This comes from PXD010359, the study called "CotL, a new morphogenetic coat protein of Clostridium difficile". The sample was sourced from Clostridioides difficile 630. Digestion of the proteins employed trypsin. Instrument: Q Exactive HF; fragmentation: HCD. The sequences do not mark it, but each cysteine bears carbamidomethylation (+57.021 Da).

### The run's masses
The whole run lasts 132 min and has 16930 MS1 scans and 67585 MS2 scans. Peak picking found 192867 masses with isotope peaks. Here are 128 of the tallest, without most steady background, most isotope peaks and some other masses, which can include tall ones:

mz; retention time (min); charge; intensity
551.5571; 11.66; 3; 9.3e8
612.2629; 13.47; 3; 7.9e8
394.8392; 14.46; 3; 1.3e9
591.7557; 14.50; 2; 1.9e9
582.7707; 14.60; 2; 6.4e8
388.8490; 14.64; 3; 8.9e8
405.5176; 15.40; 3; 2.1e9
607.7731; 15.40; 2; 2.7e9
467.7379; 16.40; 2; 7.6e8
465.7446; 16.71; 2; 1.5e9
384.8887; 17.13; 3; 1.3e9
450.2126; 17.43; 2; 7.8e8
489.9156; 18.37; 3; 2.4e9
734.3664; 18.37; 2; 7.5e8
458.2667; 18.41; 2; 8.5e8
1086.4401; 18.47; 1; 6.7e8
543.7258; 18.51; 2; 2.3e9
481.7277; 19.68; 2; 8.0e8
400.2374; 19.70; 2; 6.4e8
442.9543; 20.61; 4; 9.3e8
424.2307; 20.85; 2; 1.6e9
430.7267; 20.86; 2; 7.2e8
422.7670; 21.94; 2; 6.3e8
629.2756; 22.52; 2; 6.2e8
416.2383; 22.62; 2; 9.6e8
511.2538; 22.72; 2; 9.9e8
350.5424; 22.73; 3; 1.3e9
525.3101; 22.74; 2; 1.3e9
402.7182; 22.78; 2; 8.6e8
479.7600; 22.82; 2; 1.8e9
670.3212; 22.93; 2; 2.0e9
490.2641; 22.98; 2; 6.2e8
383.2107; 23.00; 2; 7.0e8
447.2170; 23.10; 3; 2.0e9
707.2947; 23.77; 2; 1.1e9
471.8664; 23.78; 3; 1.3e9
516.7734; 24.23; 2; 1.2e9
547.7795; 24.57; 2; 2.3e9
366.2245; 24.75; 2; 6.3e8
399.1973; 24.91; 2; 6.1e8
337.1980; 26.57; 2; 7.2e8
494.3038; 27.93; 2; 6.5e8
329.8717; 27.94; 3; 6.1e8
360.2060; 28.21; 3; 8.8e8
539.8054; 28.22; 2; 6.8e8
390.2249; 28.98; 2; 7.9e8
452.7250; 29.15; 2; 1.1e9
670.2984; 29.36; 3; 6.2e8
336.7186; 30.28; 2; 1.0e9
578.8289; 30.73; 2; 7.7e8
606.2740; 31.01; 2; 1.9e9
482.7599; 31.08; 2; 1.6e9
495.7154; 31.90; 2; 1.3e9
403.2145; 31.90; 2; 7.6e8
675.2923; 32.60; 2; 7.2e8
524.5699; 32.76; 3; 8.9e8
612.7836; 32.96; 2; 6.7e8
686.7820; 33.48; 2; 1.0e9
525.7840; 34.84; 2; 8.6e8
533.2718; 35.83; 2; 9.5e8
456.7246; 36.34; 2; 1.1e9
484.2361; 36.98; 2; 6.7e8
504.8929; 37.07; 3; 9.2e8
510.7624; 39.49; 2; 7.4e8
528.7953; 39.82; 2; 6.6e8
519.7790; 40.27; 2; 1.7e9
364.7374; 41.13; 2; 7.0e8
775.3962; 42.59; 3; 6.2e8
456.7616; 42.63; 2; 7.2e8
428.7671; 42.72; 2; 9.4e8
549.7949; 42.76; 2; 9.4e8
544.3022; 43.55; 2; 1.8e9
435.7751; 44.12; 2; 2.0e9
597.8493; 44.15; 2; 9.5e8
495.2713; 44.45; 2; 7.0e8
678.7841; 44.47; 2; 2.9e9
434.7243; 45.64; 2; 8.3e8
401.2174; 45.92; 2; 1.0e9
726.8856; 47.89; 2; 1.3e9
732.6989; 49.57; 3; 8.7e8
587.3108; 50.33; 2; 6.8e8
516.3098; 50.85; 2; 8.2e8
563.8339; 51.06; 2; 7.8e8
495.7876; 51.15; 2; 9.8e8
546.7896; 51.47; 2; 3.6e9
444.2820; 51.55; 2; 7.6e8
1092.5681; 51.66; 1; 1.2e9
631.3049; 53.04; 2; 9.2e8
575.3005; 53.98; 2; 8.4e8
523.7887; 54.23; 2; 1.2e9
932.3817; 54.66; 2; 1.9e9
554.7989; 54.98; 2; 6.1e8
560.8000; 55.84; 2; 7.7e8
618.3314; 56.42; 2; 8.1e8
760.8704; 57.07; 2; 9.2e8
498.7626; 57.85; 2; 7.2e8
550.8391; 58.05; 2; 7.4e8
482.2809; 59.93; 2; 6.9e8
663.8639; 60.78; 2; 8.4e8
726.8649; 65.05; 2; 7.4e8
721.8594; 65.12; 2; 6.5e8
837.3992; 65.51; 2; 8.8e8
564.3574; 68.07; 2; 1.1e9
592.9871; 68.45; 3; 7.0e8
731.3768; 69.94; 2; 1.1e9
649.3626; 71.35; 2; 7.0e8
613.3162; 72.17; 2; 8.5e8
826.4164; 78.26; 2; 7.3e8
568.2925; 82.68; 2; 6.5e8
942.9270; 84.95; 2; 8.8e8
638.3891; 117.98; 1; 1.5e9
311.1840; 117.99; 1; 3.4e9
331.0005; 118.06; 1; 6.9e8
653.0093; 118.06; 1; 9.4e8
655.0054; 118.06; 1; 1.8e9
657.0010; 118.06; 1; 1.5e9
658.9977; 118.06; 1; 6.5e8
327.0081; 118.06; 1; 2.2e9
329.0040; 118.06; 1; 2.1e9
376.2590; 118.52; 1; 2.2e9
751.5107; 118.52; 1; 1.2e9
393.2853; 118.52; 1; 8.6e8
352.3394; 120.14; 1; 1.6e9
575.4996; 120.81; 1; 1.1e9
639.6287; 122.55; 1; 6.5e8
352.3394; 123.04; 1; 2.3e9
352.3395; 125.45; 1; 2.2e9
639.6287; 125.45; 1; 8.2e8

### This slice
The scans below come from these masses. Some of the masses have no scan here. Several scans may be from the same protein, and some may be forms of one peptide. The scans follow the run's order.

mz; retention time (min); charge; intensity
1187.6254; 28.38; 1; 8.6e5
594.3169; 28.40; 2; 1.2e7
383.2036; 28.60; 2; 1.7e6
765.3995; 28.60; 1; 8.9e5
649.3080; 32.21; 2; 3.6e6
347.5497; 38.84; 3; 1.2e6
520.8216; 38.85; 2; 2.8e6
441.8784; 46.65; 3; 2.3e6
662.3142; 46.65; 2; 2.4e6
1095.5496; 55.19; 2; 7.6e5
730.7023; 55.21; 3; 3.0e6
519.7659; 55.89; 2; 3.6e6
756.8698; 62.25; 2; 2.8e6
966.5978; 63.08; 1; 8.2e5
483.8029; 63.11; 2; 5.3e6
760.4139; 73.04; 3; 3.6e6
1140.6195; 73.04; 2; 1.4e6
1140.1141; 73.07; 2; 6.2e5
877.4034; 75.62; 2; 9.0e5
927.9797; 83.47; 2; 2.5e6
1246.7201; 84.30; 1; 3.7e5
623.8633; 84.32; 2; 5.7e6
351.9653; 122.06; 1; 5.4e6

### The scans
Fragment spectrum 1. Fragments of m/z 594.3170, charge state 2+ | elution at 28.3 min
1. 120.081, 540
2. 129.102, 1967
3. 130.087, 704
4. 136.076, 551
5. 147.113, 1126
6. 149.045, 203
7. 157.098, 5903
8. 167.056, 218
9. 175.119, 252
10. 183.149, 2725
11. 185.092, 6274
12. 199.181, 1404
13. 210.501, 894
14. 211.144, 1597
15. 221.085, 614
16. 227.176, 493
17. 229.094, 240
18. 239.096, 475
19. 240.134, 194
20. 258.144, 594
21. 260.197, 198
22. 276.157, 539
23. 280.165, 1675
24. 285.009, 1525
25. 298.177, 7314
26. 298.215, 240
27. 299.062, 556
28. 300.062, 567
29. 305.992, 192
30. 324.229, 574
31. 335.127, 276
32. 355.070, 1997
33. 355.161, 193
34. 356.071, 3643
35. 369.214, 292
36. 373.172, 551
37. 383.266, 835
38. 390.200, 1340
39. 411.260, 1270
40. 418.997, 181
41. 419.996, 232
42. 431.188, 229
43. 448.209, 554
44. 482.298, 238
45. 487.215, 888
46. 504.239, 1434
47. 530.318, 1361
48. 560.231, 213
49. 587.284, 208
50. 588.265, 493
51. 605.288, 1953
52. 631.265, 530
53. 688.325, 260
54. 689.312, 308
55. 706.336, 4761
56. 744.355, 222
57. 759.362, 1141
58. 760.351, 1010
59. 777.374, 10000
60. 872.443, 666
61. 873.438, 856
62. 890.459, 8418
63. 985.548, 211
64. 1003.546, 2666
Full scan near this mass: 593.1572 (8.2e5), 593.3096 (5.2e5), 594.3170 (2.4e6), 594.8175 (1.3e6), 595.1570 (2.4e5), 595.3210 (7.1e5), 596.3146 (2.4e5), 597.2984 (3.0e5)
Peak identities: 147.113 y1, 276.157 y2, 390.200 y3, 504.239 y4, 605.288 y5, 706.336 y6, 777.374 y7, 890.459 y8, 1003.546 y9, 185.092 b2, 298.177 b3, 411.260 b4, 482.298 b5, 129.102 y1-H2O, 130.087 y1-NH3, 258.144 y2-H2O, 373.172 y3-NH3, 487.215 y4-NH3, 587.284 y5-H2O, 588.265 y5-NH3, 688.325 y6-H2O, 689.312 y6-NH3, 759.362 y7-H2O, 760.351 y7-NH3, 872.443 y8-H2O, 873.438 y8-NH3, 280.165 b3-H2O, 157.098 a2, 383.266 a4, 183.149 int(PI-CO), 199.181 int(II-CO), 211.144 int(PI), 227.176 int(II), 229.094 int(NN), 298.215 int(IIA), 324.229 int(PII), 431.188 int(TTNN)
Candidate: SPIIATTNNEK 99%

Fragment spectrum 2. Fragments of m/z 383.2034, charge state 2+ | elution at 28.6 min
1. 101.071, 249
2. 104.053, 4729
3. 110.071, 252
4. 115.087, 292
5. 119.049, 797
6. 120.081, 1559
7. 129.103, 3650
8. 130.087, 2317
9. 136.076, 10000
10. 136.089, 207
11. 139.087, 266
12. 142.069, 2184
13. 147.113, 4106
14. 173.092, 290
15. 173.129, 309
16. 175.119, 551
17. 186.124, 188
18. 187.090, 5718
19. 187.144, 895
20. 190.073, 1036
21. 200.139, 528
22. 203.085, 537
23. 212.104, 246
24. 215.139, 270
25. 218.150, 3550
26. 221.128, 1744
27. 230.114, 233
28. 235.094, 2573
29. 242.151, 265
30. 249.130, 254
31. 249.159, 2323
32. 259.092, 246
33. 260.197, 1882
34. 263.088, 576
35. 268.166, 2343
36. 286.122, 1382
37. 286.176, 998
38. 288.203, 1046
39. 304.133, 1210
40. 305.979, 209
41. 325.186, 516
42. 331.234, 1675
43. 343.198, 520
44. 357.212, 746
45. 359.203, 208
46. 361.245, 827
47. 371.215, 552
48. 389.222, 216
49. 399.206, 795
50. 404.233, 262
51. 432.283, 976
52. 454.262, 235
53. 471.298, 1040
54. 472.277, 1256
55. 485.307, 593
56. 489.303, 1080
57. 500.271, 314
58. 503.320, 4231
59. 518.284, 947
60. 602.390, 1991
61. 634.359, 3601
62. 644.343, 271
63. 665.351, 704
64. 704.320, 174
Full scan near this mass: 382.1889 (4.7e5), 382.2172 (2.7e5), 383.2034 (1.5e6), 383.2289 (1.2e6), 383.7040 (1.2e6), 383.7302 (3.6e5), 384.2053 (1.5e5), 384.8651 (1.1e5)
Peak identities: 147.113 y1, 218.150 y2, 331.234 y3, 432.283 y4, 503.320 y5, 634.359 y6, 263.088 b2, 129.103 y1-H2O, 130.087 y1-NH3, 200.139 y2-H2O, 485.307 y5-H2O, 235.094 a2, 268.166 int(ATI-H2O), 286.122 int(MAT-H2O), 286.176 int(ATI), 304.133 int(MAT), 357.212 int(ATIA), 104.053 imm(M)
Candidate: MMATIAK 99%

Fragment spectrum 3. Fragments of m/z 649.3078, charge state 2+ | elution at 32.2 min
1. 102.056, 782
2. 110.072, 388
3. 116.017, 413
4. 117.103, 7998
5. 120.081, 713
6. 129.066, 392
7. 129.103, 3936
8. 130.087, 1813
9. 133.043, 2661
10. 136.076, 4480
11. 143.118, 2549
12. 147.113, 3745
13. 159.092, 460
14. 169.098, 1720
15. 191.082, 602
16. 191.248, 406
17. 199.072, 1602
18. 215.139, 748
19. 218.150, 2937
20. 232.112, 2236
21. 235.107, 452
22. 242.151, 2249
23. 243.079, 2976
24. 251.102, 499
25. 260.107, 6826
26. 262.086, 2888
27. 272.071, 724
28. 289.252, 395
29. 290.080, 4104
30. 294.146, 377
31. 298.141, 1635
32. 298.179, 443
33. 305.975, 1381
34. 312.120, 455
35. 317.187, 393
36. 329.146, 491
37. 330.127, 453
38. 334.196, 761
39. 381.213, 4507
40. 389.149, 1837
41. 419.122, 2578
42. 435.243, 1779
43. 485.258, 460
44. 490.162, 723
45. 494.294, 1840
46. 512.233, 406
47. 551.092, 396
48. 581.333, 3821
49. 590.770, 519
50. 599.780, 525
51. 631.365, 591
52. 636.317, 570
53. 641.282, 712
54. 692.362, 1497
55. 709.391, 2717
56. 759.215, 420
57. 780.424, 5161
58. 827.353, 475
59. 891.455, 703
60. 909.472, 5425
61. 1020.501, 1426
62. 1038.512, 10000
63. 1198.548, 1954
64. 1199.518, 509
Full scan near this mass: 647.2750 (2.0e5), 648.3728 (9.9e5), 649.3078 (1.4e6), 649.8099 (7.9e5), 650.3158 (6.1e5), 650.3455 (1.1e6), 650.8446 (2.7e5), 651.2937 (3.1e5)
Peak identities: 147.113 y1, 218.150 y2, 381.213 y3, 494.294 y4, 581.333 y5, 709.391 y6, 780.424 y7, 909.472 y8, 1038.512 y9, 1198.548 y10, 599.780 y10++, 260.107 b2, 389.149 b3, 129.103 y1-H2O, 130.087 y1-NH3, 692.362 y6-NH3, 891.455 y8-H2O, 1020.501 y9-H2O, 590.770 y10-H2O++, 232.112 a2, 235.107 int(YA), 262.086 int(CE-CO), 272.071 int(CE-H2O), 290.080 int(CE), 312.120 int(EEA-H2O), 329.146 int(EAQ), 330.127 int(EEA), 419.122 int(CEE), 490.162 int(CEEA), 102.056 imm(E), 133.043 imm(C(cam)), 136.076 imm(Y)
Candidate: VCEEAQSLYAK 99%

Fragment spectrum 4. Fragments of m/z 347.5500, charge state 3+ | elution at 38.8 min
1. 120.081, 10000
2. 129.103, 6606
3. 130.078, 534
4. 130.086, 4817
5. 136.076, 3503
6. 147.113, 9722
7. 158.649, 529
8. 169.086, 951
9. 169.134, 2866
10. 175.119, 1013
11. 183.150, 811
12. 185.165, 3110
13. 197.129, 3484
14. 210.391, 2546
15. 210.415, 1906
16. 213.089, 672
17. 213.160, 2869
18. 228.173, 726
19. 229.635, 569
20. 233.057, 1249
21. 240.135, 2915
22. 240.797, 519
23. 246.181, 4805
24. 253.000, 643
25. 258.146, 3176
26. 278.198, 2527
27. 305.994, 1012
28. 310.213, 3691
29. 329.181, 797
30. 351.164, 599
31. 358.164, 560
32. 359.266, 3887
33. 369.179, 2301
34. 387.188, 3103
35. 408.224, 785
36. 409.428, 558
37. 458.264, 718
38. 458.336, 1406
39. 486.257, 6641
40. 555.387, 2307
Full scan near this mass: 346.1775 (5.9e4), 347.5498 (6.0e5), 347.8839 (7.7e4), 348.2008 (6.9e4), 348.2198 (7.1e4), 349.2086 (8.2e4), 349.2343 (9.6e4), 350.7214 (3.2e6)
Peak identities: 147.113 y1, 246.181 y2, 359.266 y3, 458.336 y4, 555.387 y5, 278.198 y5++, 258.146 b2, 387.188 b3, 486.257 b4, 129.103 y1-H2O, 130.086 y1-NH3, 228.173 y2-H2O, 240.135 b2-H2O, 369.179 b3-H2O, 458.264 a4, 169.134 int(VP-CO), 185.165 int(VL-CO), 197.129 int(VP), 213.160 int(VL), 310.213 int(PVL), 358.164 int(EEV)
Candidate: KEEVPVLVK 99%

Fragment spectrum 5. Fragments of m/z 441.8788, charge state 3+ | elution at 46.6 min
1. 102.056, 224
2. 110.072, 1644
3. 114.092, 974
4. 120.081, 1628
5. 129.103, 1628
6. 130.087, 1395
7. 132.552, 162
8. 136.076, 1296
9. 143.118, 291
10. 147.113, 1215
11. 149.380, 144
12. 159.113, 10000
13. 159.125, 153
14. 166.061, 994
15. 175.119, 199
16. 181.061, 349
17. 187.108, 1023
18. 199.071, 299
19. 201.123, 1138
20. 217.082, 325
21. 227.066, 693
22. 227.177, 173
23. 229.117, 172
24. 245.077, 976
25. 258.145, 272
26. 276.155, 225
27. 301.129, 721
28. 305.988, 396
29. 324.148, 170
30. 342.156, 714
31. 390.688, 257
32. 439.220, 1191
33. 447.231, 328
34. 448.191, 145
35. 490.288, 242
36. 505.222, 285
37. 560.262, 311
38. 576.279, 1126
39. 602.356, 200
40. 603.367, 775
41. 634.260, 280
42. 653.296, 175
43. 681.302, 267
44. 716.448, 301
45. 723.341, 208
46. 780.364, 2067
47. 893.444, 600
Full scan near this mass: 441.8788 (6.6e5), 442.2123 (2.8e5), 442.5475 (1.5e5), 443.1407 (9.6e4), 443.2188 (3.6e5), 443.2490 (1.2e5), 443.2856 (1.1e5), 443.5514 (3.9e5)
Peak identities: 147.113 y1, 276.155 y2, 439.220 y3, 576.279 y4, 723.341 y5, 780.364 y6, 390.688 y6++, 447.231 y7++, 187.108 b2, 129.103 y1-H2O, 130.087 y1-NH3, 258.145 y2-H2O, 560.262 y9-H2O++, 159.113 a2, 201.123 int(VE-CO), 217.082 int(ED-CO), 227.066 int(ED-H2O), 229.117 int(VE), 245.077 int(ED), 301.129 int(HY), 342.156 int(GFH), 505.222 int(GFHY), 102.056 imm(E), 110.072 imm(H), 120.081 imm(F), 136.076 imm(Y)
Candidate: SVEDLGFHYEK 99%

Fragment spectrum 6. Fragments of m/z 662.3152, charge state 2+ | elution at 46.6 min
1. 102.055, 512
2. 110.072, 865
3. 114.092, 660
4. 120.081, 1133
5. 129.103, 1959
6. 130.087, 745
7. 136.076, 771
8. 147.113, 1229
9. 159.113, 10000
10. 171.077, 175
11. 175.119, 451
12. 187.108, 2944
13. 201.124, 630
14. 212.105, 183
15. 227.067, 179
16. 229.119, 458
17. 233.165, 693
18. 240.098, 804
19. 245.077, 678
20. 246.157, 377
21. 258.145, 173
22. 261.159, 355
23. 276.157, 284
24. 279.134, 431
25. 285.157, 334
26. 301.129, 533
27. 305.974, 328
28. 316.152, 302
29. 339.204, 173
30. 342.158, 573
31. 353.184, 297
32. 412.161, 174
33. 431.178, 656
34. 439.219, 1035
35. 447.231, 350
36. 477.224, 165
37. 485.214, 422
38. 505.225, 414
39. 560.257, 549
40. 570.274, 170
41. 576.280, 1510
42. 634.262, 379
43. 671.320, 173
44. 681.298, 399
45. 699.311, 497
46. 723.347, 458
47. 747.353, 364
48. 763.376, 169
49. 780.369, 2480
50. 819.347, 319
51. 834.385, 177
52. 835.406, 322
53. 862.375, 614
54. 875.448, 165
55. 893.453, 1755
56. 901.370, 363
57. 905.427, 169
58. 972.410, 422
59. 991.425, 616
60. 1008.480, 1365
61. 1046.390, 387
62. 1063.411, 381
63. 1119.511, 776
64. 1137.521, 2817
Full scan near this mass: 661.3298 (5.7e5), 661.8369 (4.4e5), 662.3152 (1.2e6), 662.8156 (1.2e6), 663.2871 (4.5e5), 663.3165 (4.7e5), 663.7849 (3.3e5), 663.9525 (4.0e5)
Same neutral mass as scan 5, at another charge and at about the same time. Recurring here: scan 5's b2, y1, y2, y3, y4, y5, y6 and y7++.
Peak identities: 147.113 y1, 276.157 y2, 439.219 y3, 576.280 y4, 723.347 y5, 780.369 y6, 893.453 y7, 447.231 y7++, 1008.480 y8, 1137.521 y9, 187.108 b2, 316.152 b3, 431.178 b4, 129.103 y1-H2O, 130.087 y1-NH3, 258.145 y2-H2O, 875.448 y7-H2O, 1119.511 y9-H2O, 560.257 y9-H2O++, 159.113 a2, 201.124 int(VE-CO), 227.067 int(ED-H2O), 229.119 int(VE), 245.077 int(ED), 301.129 int(HY), 342.158 int(GFH), 102.055 imm(E), 110.072 imm(H), 120.081 imm(F), 136.076 imm(Y)
Candidate: SVEDLGFHYEK 99%

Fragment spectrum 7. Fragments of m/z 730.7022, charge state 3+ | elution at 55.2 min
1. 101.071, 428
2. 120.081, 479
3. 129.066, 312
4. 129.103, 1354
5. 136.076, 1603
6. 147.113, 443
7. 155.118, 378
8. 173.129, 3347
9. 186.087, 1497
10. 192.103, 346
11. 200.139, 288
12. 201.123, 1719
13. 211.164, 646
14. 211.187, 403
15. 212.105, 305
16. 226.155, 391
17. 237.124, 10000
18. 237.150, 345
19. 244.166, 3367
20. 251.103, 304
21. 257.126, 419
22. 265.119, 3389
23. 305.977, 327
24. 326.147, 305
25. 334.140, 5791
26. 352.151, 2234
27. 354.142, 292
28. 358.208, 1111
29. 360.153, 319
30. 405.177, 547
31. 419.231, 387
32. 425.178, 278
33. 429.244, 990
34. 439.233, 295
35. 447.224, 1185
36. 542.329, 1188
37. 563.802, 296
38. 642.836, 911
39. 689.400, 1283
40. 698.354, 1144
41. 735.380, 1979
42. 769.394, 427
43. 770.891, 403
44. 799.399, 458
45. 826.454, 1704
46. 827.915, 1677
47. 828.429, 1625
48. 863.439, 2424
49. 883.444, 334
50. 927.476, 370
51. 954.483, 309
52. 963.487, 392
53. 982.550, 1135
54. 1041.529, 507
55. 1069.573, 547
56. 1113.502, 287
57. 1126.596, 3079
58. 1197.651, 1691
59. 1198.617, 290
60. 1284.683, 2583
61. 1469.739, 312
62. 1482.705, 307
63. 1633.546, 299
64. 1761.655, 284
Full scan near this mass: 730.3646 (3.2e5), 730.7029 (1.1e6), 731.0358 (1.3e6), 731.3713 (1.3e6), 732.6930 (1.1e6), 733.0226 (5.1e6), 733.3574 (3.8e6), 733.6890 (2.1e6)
Peak identities: 147.113 y1, 244.166 y2, 358.208 y3, 429.244 y4, 542.329 y5, 689.400 y6, 826.454 y7, 982.550 y9, 1069.573 y10, 1126.596 y11, 563.802 y11++, 1197.651 y12, 1284.683 y13, 642.836 y13++, 1469.739 y15, 735.380 y15++, 770.891 y16++, 799.399 y17++, 827.915 y18++, 863.439 y19++, 963.487 y21++, 265.119 b2, 352.151 b3, 129.103 y1-H2O, 226.155 y2-H2O, 698.354 y14-NH3++, 954.483 y21-H2O++, 334.140 b3-H2O, 447.224 b4-H2O, 237.124 a2, 129.066 int(AG), 173.129 int(SI-CO), 186.087 int(GQ), 201.123 int(SI), 212.105 int(NP), 251.103 int(YS), 257.126 int(AGQ), 101.071 imm(Q), 120.081 imm(F), 136.076 imm(Y)
Candidate: TYSIAGGAGQSAGSGVHFIANPK 99%

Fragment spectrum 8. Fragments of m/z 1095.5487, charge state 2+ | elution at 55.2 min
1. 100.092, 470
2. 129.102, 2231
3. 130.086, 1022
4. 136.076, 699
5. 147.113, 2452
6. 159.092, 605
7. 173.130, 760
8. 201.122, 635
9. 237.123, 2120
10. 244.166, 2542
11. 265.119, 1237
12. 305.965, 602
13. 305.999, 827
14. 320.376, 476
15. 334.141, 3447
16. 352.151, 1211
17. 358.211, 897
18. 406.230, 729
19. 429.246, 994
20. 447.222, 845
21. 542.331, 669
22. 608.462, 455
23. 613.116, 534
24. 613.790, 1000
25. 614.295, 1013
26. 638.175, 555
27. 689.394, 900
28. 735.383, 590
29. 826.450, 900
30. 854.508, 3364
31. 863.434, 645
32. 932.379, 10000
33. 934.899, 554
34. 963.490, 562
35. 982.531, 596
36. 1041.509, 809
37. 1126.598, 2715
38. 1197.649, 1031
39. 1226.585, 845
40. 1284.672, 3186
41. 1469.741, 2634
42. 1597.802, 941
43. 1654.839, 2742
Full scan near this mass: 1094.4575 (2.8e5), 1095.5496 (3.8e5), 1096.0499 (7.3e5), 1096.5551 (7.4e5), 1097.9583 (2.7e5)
The same neutral mass as scan 7, at another charge and at about the same time. The peaks in common include scan 7's y9, y11, y12, y13, y15, y15++, y19++ and y21++.
Peak identities: 147.113 y1, 244.166 y2, 358.211 y3, 429.246 y4, 542.331 y5, 689.394 y6, 826.450 y7, 982.531 y9, 1126.598 y11, 1197.649 y12, 1284.672 y13, 1469.741 y15, 735.383 y15++, 1597.802 y17, 1654.839 y18, 863.434 y19++, 963.490 y21++, 265.119 b2, 352.151 b3, 129.102 y1-H2O, 130.086 y1-NH3, 334.141 b3-H2O, 447.222 b4-H2O, 237.123 a2, 173.130 int(SI-CO), 201.122 int(SI), 136.076 imm(Y)
Candidate: TYSIAGGAGQSAGSGVHFIANPK 99%

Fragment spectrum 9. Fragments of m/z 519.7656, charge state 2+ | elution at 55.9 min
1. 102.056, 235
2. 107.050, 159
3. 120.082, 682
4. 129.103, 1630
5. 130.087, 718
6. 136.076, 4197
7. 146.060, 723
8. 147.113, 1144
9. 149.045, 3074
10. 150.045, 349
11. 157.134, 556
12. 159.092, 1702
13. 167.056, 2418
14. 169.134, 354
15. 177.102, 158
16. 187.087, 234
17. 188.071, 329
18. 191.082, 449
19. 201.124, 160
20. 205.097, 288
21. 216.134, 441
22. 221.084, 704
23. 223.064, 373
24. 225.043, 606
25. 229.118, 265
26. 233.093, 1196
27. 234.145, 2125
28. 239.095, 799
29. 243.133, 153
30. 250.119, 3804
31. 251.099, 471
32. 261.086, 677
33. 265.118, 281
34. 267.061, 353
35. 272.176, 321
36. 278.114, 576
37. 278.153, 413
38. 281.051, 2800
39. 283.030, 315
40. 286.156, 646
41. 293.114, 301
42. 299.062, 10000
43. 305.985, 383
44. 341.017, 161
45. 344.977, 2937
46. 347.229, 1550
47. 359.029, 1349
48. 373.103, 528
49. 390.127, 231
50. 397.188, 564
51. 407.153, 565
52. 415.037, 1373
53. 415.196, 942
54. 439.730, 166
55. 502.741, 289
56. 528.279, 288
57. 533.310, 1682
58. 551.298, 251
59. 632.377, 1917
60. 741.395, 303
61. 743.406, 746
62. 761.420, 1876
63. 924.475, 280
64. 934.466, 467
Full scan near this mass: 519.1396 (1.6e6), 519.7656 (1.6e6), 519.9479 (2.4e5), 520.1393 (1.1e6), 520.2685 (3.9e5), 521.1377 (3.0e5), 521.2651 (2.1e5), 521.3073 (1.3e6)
Peak identities: 147.113 y1, 234.145 y2, 347.229 y3, 533.310 y4, 632.377 y5, 761.420 y6, 924.475 y7, 278.114 b2, 407.153 b3, 129.103 y1-H2O, 130.087 y1-NH3, 216.134 y2-H2O, 743.406 y6-H2O, 261.086 b2-NH3, 390.127 b3-NH3, 250.119 a2, 397.188 int(EVW-H2O), 415.196 int(EVW), 528.279 int(EVWL), 102.056 imm(E), 136.076 imm(Y), 159.092 imm(W)
Candidate: NYEVWLSK 99%

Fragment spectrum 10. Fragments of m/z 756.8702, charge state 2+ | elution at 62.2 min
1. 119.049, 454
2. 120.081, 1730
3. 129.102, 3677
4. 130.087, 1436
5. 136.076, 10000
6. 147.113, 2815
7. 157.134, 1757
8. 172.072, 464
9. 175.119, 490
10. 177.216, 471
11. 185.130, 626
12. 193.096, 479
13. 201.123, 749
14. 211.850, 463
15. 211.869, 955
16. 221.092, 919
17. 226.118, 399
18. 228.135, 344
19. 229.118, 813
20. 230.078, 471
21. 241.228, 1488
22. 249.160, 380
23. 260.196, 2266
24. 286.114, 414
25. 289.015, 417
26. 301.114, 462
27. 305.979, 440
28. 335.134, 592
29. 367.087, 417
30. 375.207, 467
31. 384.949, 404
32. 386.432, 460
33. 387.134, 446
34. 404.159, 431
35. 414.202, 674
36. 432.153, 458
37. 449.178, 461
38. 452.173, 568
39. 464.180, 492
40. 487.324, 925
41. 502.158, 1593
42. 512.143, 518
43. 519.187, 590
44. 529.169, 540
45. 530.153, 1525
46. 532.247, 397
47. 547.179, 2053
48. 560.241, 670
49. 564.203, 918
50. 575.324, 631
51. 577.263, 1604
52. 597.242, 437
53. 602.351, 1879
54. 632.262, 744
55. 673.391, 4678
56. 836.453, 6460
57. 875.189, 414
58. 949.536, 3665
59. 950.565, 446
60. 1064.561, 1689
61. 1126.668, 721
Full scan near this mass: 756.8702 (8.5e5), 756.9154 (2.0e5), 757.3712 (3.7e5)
Peak identities: 147.113 y1, 260.196 y2, 487.324 y4, 602.351 y5, 673.391 y6, 836.453 y7, 949.536 y8, 1064.561 y9, 221.092 b2, 335.134 b3, 449.178 b4, 564.203 b5, 129.102 y1-H2O, 130.087 y1-NH3, 432.153 b4-NH3, 547.179 b5-NH3, 193.096 a2, 172.072 int(GN), 201.123 int(DL-CO), 228.135 int(NI), 229.118 int(DL), 230.078 int(ND), 286.114 int(GNN), 301.114 int(ADN), 464.180 int(YADN), 136.076 imm(Y)
Candidate: YGNNDLYADNILK 99%

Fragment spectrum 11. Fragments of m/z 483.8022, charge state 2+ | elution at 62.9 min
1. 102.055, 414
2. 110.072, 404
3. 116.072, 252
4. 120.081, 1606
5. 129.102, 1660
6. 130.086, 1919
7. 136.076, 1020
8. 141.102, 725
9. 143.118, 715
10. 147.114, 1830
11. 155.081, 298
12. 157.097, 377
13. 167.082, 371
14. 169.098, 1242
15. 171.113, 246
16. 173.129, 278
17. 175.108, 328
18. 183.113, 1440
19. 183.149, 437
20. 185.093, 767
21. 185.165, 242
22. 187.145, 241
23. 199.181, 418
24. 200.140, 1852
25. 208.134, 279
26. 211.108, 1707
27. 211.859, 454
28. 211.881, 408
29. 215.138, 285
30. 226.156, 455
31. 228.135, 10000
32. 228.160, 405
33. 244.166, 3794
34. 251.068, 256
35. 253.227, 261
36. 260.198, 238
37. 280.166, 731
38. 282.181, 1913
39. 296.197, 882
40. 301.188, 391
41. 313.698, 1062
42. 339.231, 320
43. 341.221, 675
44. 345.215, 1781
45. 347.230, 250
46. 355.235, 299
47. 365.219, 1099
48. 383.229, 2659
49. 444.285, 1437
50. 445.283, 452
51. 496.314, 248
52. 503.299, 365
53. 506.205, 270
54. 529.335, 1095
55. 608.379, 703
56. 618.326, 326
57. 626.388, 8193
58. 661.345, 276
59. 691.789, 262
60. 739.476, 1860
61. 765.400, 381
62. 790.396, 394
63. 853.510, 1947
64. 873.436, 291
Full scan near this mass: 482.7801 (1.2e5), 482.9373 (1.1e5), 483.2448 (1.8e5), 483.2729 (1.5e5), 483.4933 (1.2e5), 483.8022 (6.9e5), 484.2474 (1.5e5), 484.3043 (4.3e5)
Peak identities: 147.114 y1, 244.166 y2, 345.215 y3, 529.335 y5, 626.388 y6, 313.698 y6++, 739.476 y7, 853.510 y8, 228.135 b2, 341.221 b3, 129.102 y1-H2O, 130.086 y1-NH3, 226.156 y2-H2O, 608.379 y6-H2O, 211.108 b2-NH3, 200.140 a2, 141.102 int(PA-CO), 169.098 int(PA), 187.145 int(IT-CO), 215.138 int(IT), 282.181 int(LPA), 383.229 int(PAIT)
Candidate: INLPAITPK 99%

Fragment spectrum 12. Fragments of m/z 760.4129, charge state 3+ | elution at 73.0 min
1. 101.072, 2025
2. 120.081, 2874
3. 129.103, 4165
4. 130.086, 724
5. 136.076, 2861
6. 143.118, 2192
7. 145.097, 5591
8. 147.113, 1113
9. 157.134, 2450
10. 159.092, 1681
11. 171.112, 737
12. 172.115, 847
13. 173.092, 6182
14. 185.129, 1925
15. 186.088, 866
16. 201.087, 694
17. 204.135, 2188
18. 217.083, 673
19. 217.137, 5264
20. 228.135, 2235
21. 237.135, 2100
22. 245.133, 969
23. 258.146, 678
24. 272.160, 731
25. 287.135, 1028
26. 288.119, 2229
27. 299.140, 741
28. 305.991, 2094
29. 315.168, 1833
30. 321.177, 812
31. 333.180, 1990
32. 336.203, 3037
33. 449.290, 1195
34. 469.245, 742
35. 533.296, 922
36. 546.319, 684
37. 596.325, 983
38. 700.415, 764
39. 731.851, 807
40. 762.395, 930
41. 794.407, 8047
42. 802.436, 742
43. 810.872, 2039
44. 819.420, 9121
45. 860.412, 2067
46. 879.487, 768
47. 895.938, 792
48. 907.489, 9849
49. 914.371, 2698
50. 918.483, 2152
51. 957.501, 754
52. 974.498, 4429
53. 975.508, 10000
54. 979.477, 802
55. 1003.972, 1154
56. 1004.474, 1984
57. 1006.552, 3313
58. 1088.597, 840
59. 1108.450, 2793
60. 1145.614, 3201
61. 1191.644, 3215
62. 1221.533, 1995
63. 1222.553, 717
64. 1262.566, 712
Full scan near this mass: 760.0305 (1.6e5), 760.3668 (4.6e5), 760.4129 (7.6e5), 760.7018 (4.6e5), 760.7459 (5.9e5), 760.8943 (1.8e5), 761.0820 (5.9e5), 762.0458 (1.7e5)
Peak identities: 147.113 y1, 204.135 y2, 333.180 y3, 533.296 y5, 762.395 y7, 819.420 y8, 918.483 y9, 975.508 y10, 1088.597 y11, 1145.614 y12, 237.135 b2, 336.203 b3, 449.290 b4, 794.407 b7, 907.489 b8, 1006.552 b9, 1191.644 b11, 596.325 b11++, 129.103 y1-H2O, 130.086 y1-NH3, 315.168 y3-H2O, 258.146 y5-H2O++, 957.501 y10-H2O, 143.118 int(GI-CO), 171.112 int(GI), 186.088 int(QG), 217.083 int(SE), 228.135 int(VQ), 287.135 int(GTQ), 101.072 imm(Q)
Candidate: VHVISEEIVQGIGVGTQTVEGK 99%

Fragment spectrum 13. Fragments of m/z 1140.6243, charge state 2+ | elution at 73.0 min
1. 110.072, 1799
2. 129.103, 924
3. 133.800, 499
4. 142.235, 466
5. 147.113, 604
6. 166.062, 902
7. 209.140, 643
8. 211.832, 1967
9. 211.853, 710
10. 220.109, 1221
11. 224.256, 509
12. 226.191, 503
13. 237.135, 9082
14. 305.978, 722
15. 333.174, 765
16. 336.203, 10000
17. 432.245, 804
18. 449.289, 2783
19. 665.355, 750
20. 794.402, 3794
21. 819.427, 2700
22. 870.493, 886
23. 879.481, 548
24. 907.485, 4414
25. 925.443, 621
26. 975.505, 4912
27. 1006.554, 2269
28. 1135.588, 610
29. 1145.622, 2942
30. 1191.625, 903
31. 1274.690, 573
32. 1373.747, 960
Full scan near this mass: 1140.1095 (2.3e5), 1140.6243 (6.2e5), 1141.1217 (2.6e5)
Peak identities: 147.113 y1, 333.174 y3, 432.245 y4, 819.427 y8, 975.505 y10, 1145.622 y12, 237.135 b2, 336.203 b3, 449.289 b4, 665.355 b6, 794.402 b7, 907.485 b8, 1006.554 b9, 1191.625 b11, 129.103 y1-H2O, 209.140 a2, 110.072 imm(H)
Candidate: VHVISEEIVQGIGVGTQTVEGK picked at isotope +1 90%

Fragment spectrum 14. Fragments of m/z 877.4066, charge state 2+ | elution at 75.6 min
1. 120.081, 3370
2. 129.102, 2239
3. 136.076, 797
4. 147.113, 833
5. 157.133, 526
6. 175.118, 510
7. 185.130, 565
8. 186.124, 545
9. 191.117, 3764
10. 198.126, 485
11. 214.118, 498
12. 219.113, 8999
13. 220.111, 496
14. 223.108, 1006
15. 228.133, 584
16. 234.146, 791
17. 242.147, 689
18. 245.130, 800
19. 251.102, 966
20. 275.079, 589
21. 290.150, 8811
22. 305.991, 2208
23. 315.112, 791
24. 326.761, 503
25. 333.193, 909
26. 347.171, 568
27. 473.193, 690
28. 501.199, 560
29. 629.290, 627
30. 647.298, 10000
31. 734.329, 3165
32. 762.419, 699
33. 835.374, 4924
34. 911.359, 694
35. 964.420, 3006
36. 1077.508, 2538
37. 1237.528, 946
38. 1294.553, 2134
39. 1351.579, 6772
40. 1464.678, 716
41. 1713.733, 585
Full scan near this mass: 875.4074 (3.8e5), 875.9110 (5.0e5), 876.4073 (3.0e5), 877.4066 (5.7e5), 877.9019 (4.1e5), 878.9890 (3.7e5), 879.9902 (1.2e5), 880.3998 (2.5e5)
Peak identities: 147.113 y1, 333.193 y2, 647.298 y5, 734.329 y6, 835.374 y7, 964.420 y8, 1077.508 y9, 1237.528 y10, 1294.553 y11, 1351.579 y12, 1464.678 y13, 219.113 b2, 290.150 b3, 129.102 y1-H2O, 191.117 a2, 157.133 int(AL-CO), 185.130 int(AL), 228.133 int(LGG), 275.079 int(GGC), 315.112 int(PGC), 120.081 imm(F)
Candidate: AFALGGCLETSPGCWK 99%

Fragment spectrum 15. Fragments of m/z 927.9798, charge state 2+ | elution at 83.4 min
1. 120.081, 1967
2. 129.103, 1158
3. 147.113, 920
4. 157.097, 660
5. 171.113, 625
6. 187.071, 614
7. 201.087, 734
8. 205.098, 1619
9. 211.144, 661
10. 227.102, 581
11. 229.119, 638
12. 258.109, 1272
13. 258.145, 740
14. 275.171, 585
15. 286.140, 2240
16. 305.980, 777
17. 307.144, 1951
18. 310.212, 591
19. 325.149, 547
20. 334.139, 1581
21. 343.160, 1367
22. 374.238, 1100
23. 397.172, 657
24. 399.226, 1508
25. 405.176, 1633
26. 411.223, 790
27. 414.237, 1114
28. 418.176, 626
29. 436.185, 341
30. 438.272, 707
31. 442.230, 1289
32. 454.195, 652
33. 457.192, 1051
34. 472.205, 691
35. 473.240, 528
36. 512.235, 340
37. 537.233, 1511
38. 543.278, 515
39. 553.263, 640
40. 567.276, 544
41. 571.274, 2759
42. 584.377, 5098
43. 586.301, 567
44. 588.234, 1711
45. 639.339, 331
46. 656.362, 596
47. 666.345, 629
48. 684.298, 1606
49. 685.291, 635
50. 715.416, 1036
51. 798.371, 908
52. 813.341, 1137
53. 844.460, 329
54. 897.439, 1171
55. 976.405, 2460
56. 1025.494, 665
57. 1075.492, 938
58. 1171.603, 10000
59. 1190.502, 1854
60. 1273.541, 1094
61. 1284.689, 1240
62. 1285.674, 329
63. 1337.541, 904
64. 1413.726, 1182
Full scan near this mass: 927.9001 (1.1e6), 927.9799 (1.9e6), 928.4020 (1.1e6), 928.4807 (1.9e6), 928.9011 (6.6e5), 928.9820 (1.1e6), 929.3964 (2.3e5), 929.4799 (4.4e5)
Peak identities: 147.113 y1, 275.171 y2, 374.238 y3, 584.377 y5, 715.416 y6, 844.460 y7, 1171.603 y10, 586.301 y10++, 1284.689 y11, 1413.726 y12, 286.140 b3, 343.160 b4, 442.230 b5, 571.274 b6, 129.103 y1-H2O, 325.149 b4-H2O, 553.263 b6-H2O, 666.345 b7-H2O, 258.145 a3, 414.237 a5, 543.278 a6, 157.097 int(GV), 171.113 int(LG), 211.144 int(IP), 229.119 int(DL), 310.212 int(PIV), 399.226 int(LGVE), 438.272 int(PIVQ), 457.192 int(PTEE), 588.234 int(PTEEM), 685.291 int(PTEEMP)
Candidate: GDLGVEIPTEEMPIVQK 99%
Looks chimeric with: FGEALM[+15.9949]DVYEFTECK, charge 2, m/z 927.90; its peaks: 205.098 b2, 307.144 y2, 334.139 b3, 405.176 b4, 436.185 y3, 537.233 y4, 684.298 y5, 813.341 y6, 976.405 y7, 1190.502 y9, 1337.541 y10

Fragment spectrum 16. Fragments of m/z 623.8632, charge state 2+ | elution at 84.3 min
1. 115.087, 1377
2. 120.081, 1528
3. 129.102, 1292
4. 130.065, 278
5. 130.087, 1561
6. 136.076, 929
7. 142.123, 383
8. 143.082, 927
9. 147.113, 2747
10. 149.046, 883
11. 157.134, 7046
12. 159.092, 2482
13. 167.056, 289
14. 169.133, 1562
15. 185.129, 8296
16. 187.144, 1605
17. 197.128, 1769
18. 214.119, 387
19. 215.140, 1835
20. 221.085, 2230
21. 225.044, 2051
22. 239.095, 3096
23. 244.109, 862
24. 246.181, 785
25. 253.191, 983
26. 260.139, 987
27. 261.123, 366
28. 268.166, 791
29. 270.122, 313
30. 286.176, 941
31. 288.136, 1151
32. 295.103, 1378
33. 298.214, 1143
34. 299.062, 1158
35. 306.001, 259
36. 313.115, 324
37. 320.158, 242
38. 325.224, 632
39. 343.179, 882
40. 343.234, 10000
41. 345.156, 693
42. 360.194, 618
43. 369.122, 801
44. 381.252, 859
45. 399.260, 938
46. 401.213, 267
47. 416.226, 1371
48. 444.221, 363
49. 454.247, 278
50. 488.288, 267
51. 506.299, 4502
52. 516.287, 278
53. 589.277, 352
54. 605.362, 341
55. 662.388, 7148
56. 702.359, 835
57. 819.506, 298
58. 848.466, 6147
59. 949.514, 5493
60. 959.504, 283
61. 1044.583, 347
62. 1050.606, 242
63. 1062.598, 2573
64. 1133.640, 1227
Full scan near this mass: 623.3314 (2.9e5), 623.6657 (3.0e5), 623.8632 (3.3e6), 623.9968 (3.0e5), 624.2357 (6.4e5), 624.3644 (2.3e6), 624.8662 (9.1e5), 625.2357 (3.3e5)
Peak identities: 147.113 y1, 246.181 y2, 343.234 y3, 506.299 y4, 605.362 y5, 662.388 y6, 848.466 y7, 949.514 y8, 1062.598 y9, 1133.640 y10, 185.129 b2, 298.214 b3, 399.260 b4, 129.102 y1-H2O, 130.087 y1-NH3, 325.224 y3-H2O, 488.288 y4-H2O, 416.226 y7-NH3++, 1044.583 y9-H2O, 381.252 b4-H2O, 157.134 a2, 169.133 int(PV-CO), 187.144 int(LT-CO), 197.128 int(PV), 215.140 int(LT), 244.109 int(WG), 260.139 int(TW-CO), 261.123 int(YP), 268.166 int(ALT-H2O), 270.122 int(TW-H2O), 286.176 int(ALT), 288.136 int(TW), 320.158 int(GVY), 343.179 int(WGV), 345.156 int(TWG), 360.194 int(VYP), 444.221 int(TWGV), 136.076 imm(Y), 159.092 imm(W)
Candidate: LALTWGVYPVK 99%

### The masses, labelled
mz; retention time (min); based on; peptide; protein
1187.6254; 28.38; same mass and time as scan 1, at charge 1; SPIIATTNNEK; pyk
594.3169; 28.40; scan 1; SPIIATTNNEK; pyk
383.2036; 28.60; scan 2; MMATIAK; pyk
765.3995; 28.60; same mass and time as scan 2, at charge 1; MMATIAK; pyk
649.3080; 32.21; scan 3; VCEEAQSLYAK; hpdB
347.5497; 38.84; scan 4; KEEVPVLVK; hpdB
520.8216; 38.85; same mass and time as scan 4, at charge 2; KEEVPVLVK; hpdB
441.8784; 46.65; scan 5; SVEDLGFHYEK; hpdB
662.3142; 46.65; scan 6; SVEDLGFHYEK; hpdB
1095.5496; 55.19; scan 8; TYSIAGGAGQSAGSGVHFIANPK; hpdB
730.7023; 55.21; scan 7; TYSIAGGAGQSAGSGVHFIANPK; hpdB
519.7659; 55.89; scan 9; NYEVWLSK; hpdB
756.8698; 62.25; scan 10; YGNNDLYADNILK; hpdB
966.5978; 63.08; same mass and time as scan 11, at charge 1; INLPAITPK; pyk
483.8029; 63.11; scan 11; INLPAITPK; pyk
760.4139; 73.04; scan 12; VHVISEEIVQGIGVGTQTVEGK; pyk
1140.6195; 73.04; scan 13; VHVISEEIVQGIGVGTQTVEGK picked at isotope +1; pyk
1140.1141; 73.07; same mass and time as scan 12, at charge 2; VHVISEEIVQGIGVGTQTVEGK; pyk
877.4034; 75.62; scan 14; AFALGGCLETSPGCWK; hpdB
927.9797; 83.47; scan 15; GDLGVEIPTEEMPIVQK; pyk
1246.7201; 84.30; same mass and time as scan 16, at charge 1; LALTWGVYPVK; pyk
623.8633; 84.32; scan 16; LALTWGVYPVK; pyk
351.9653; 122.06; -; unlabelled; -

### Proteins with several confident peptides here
- Scans 1, 2, 11, 12, 13, 15 and 16: 6 peptides of Pyruvate kinase (pyk, Q180P2). These scans cover residues 167-175, 247-263, 329-335, 397-407, 412-422 and 471-492 of its 586 residues.
- Scans 3, 4, 5, 6, 7, 8, 9, 10 and 14: 7 peptides of 4-hydroxyphenylacetate decarboxylase glycyl radical subunit (hpdB, Q18CP5). These scans cover residues 171-179, 188-198, 501-516, 524-546 and 716-747 of its 902 residues.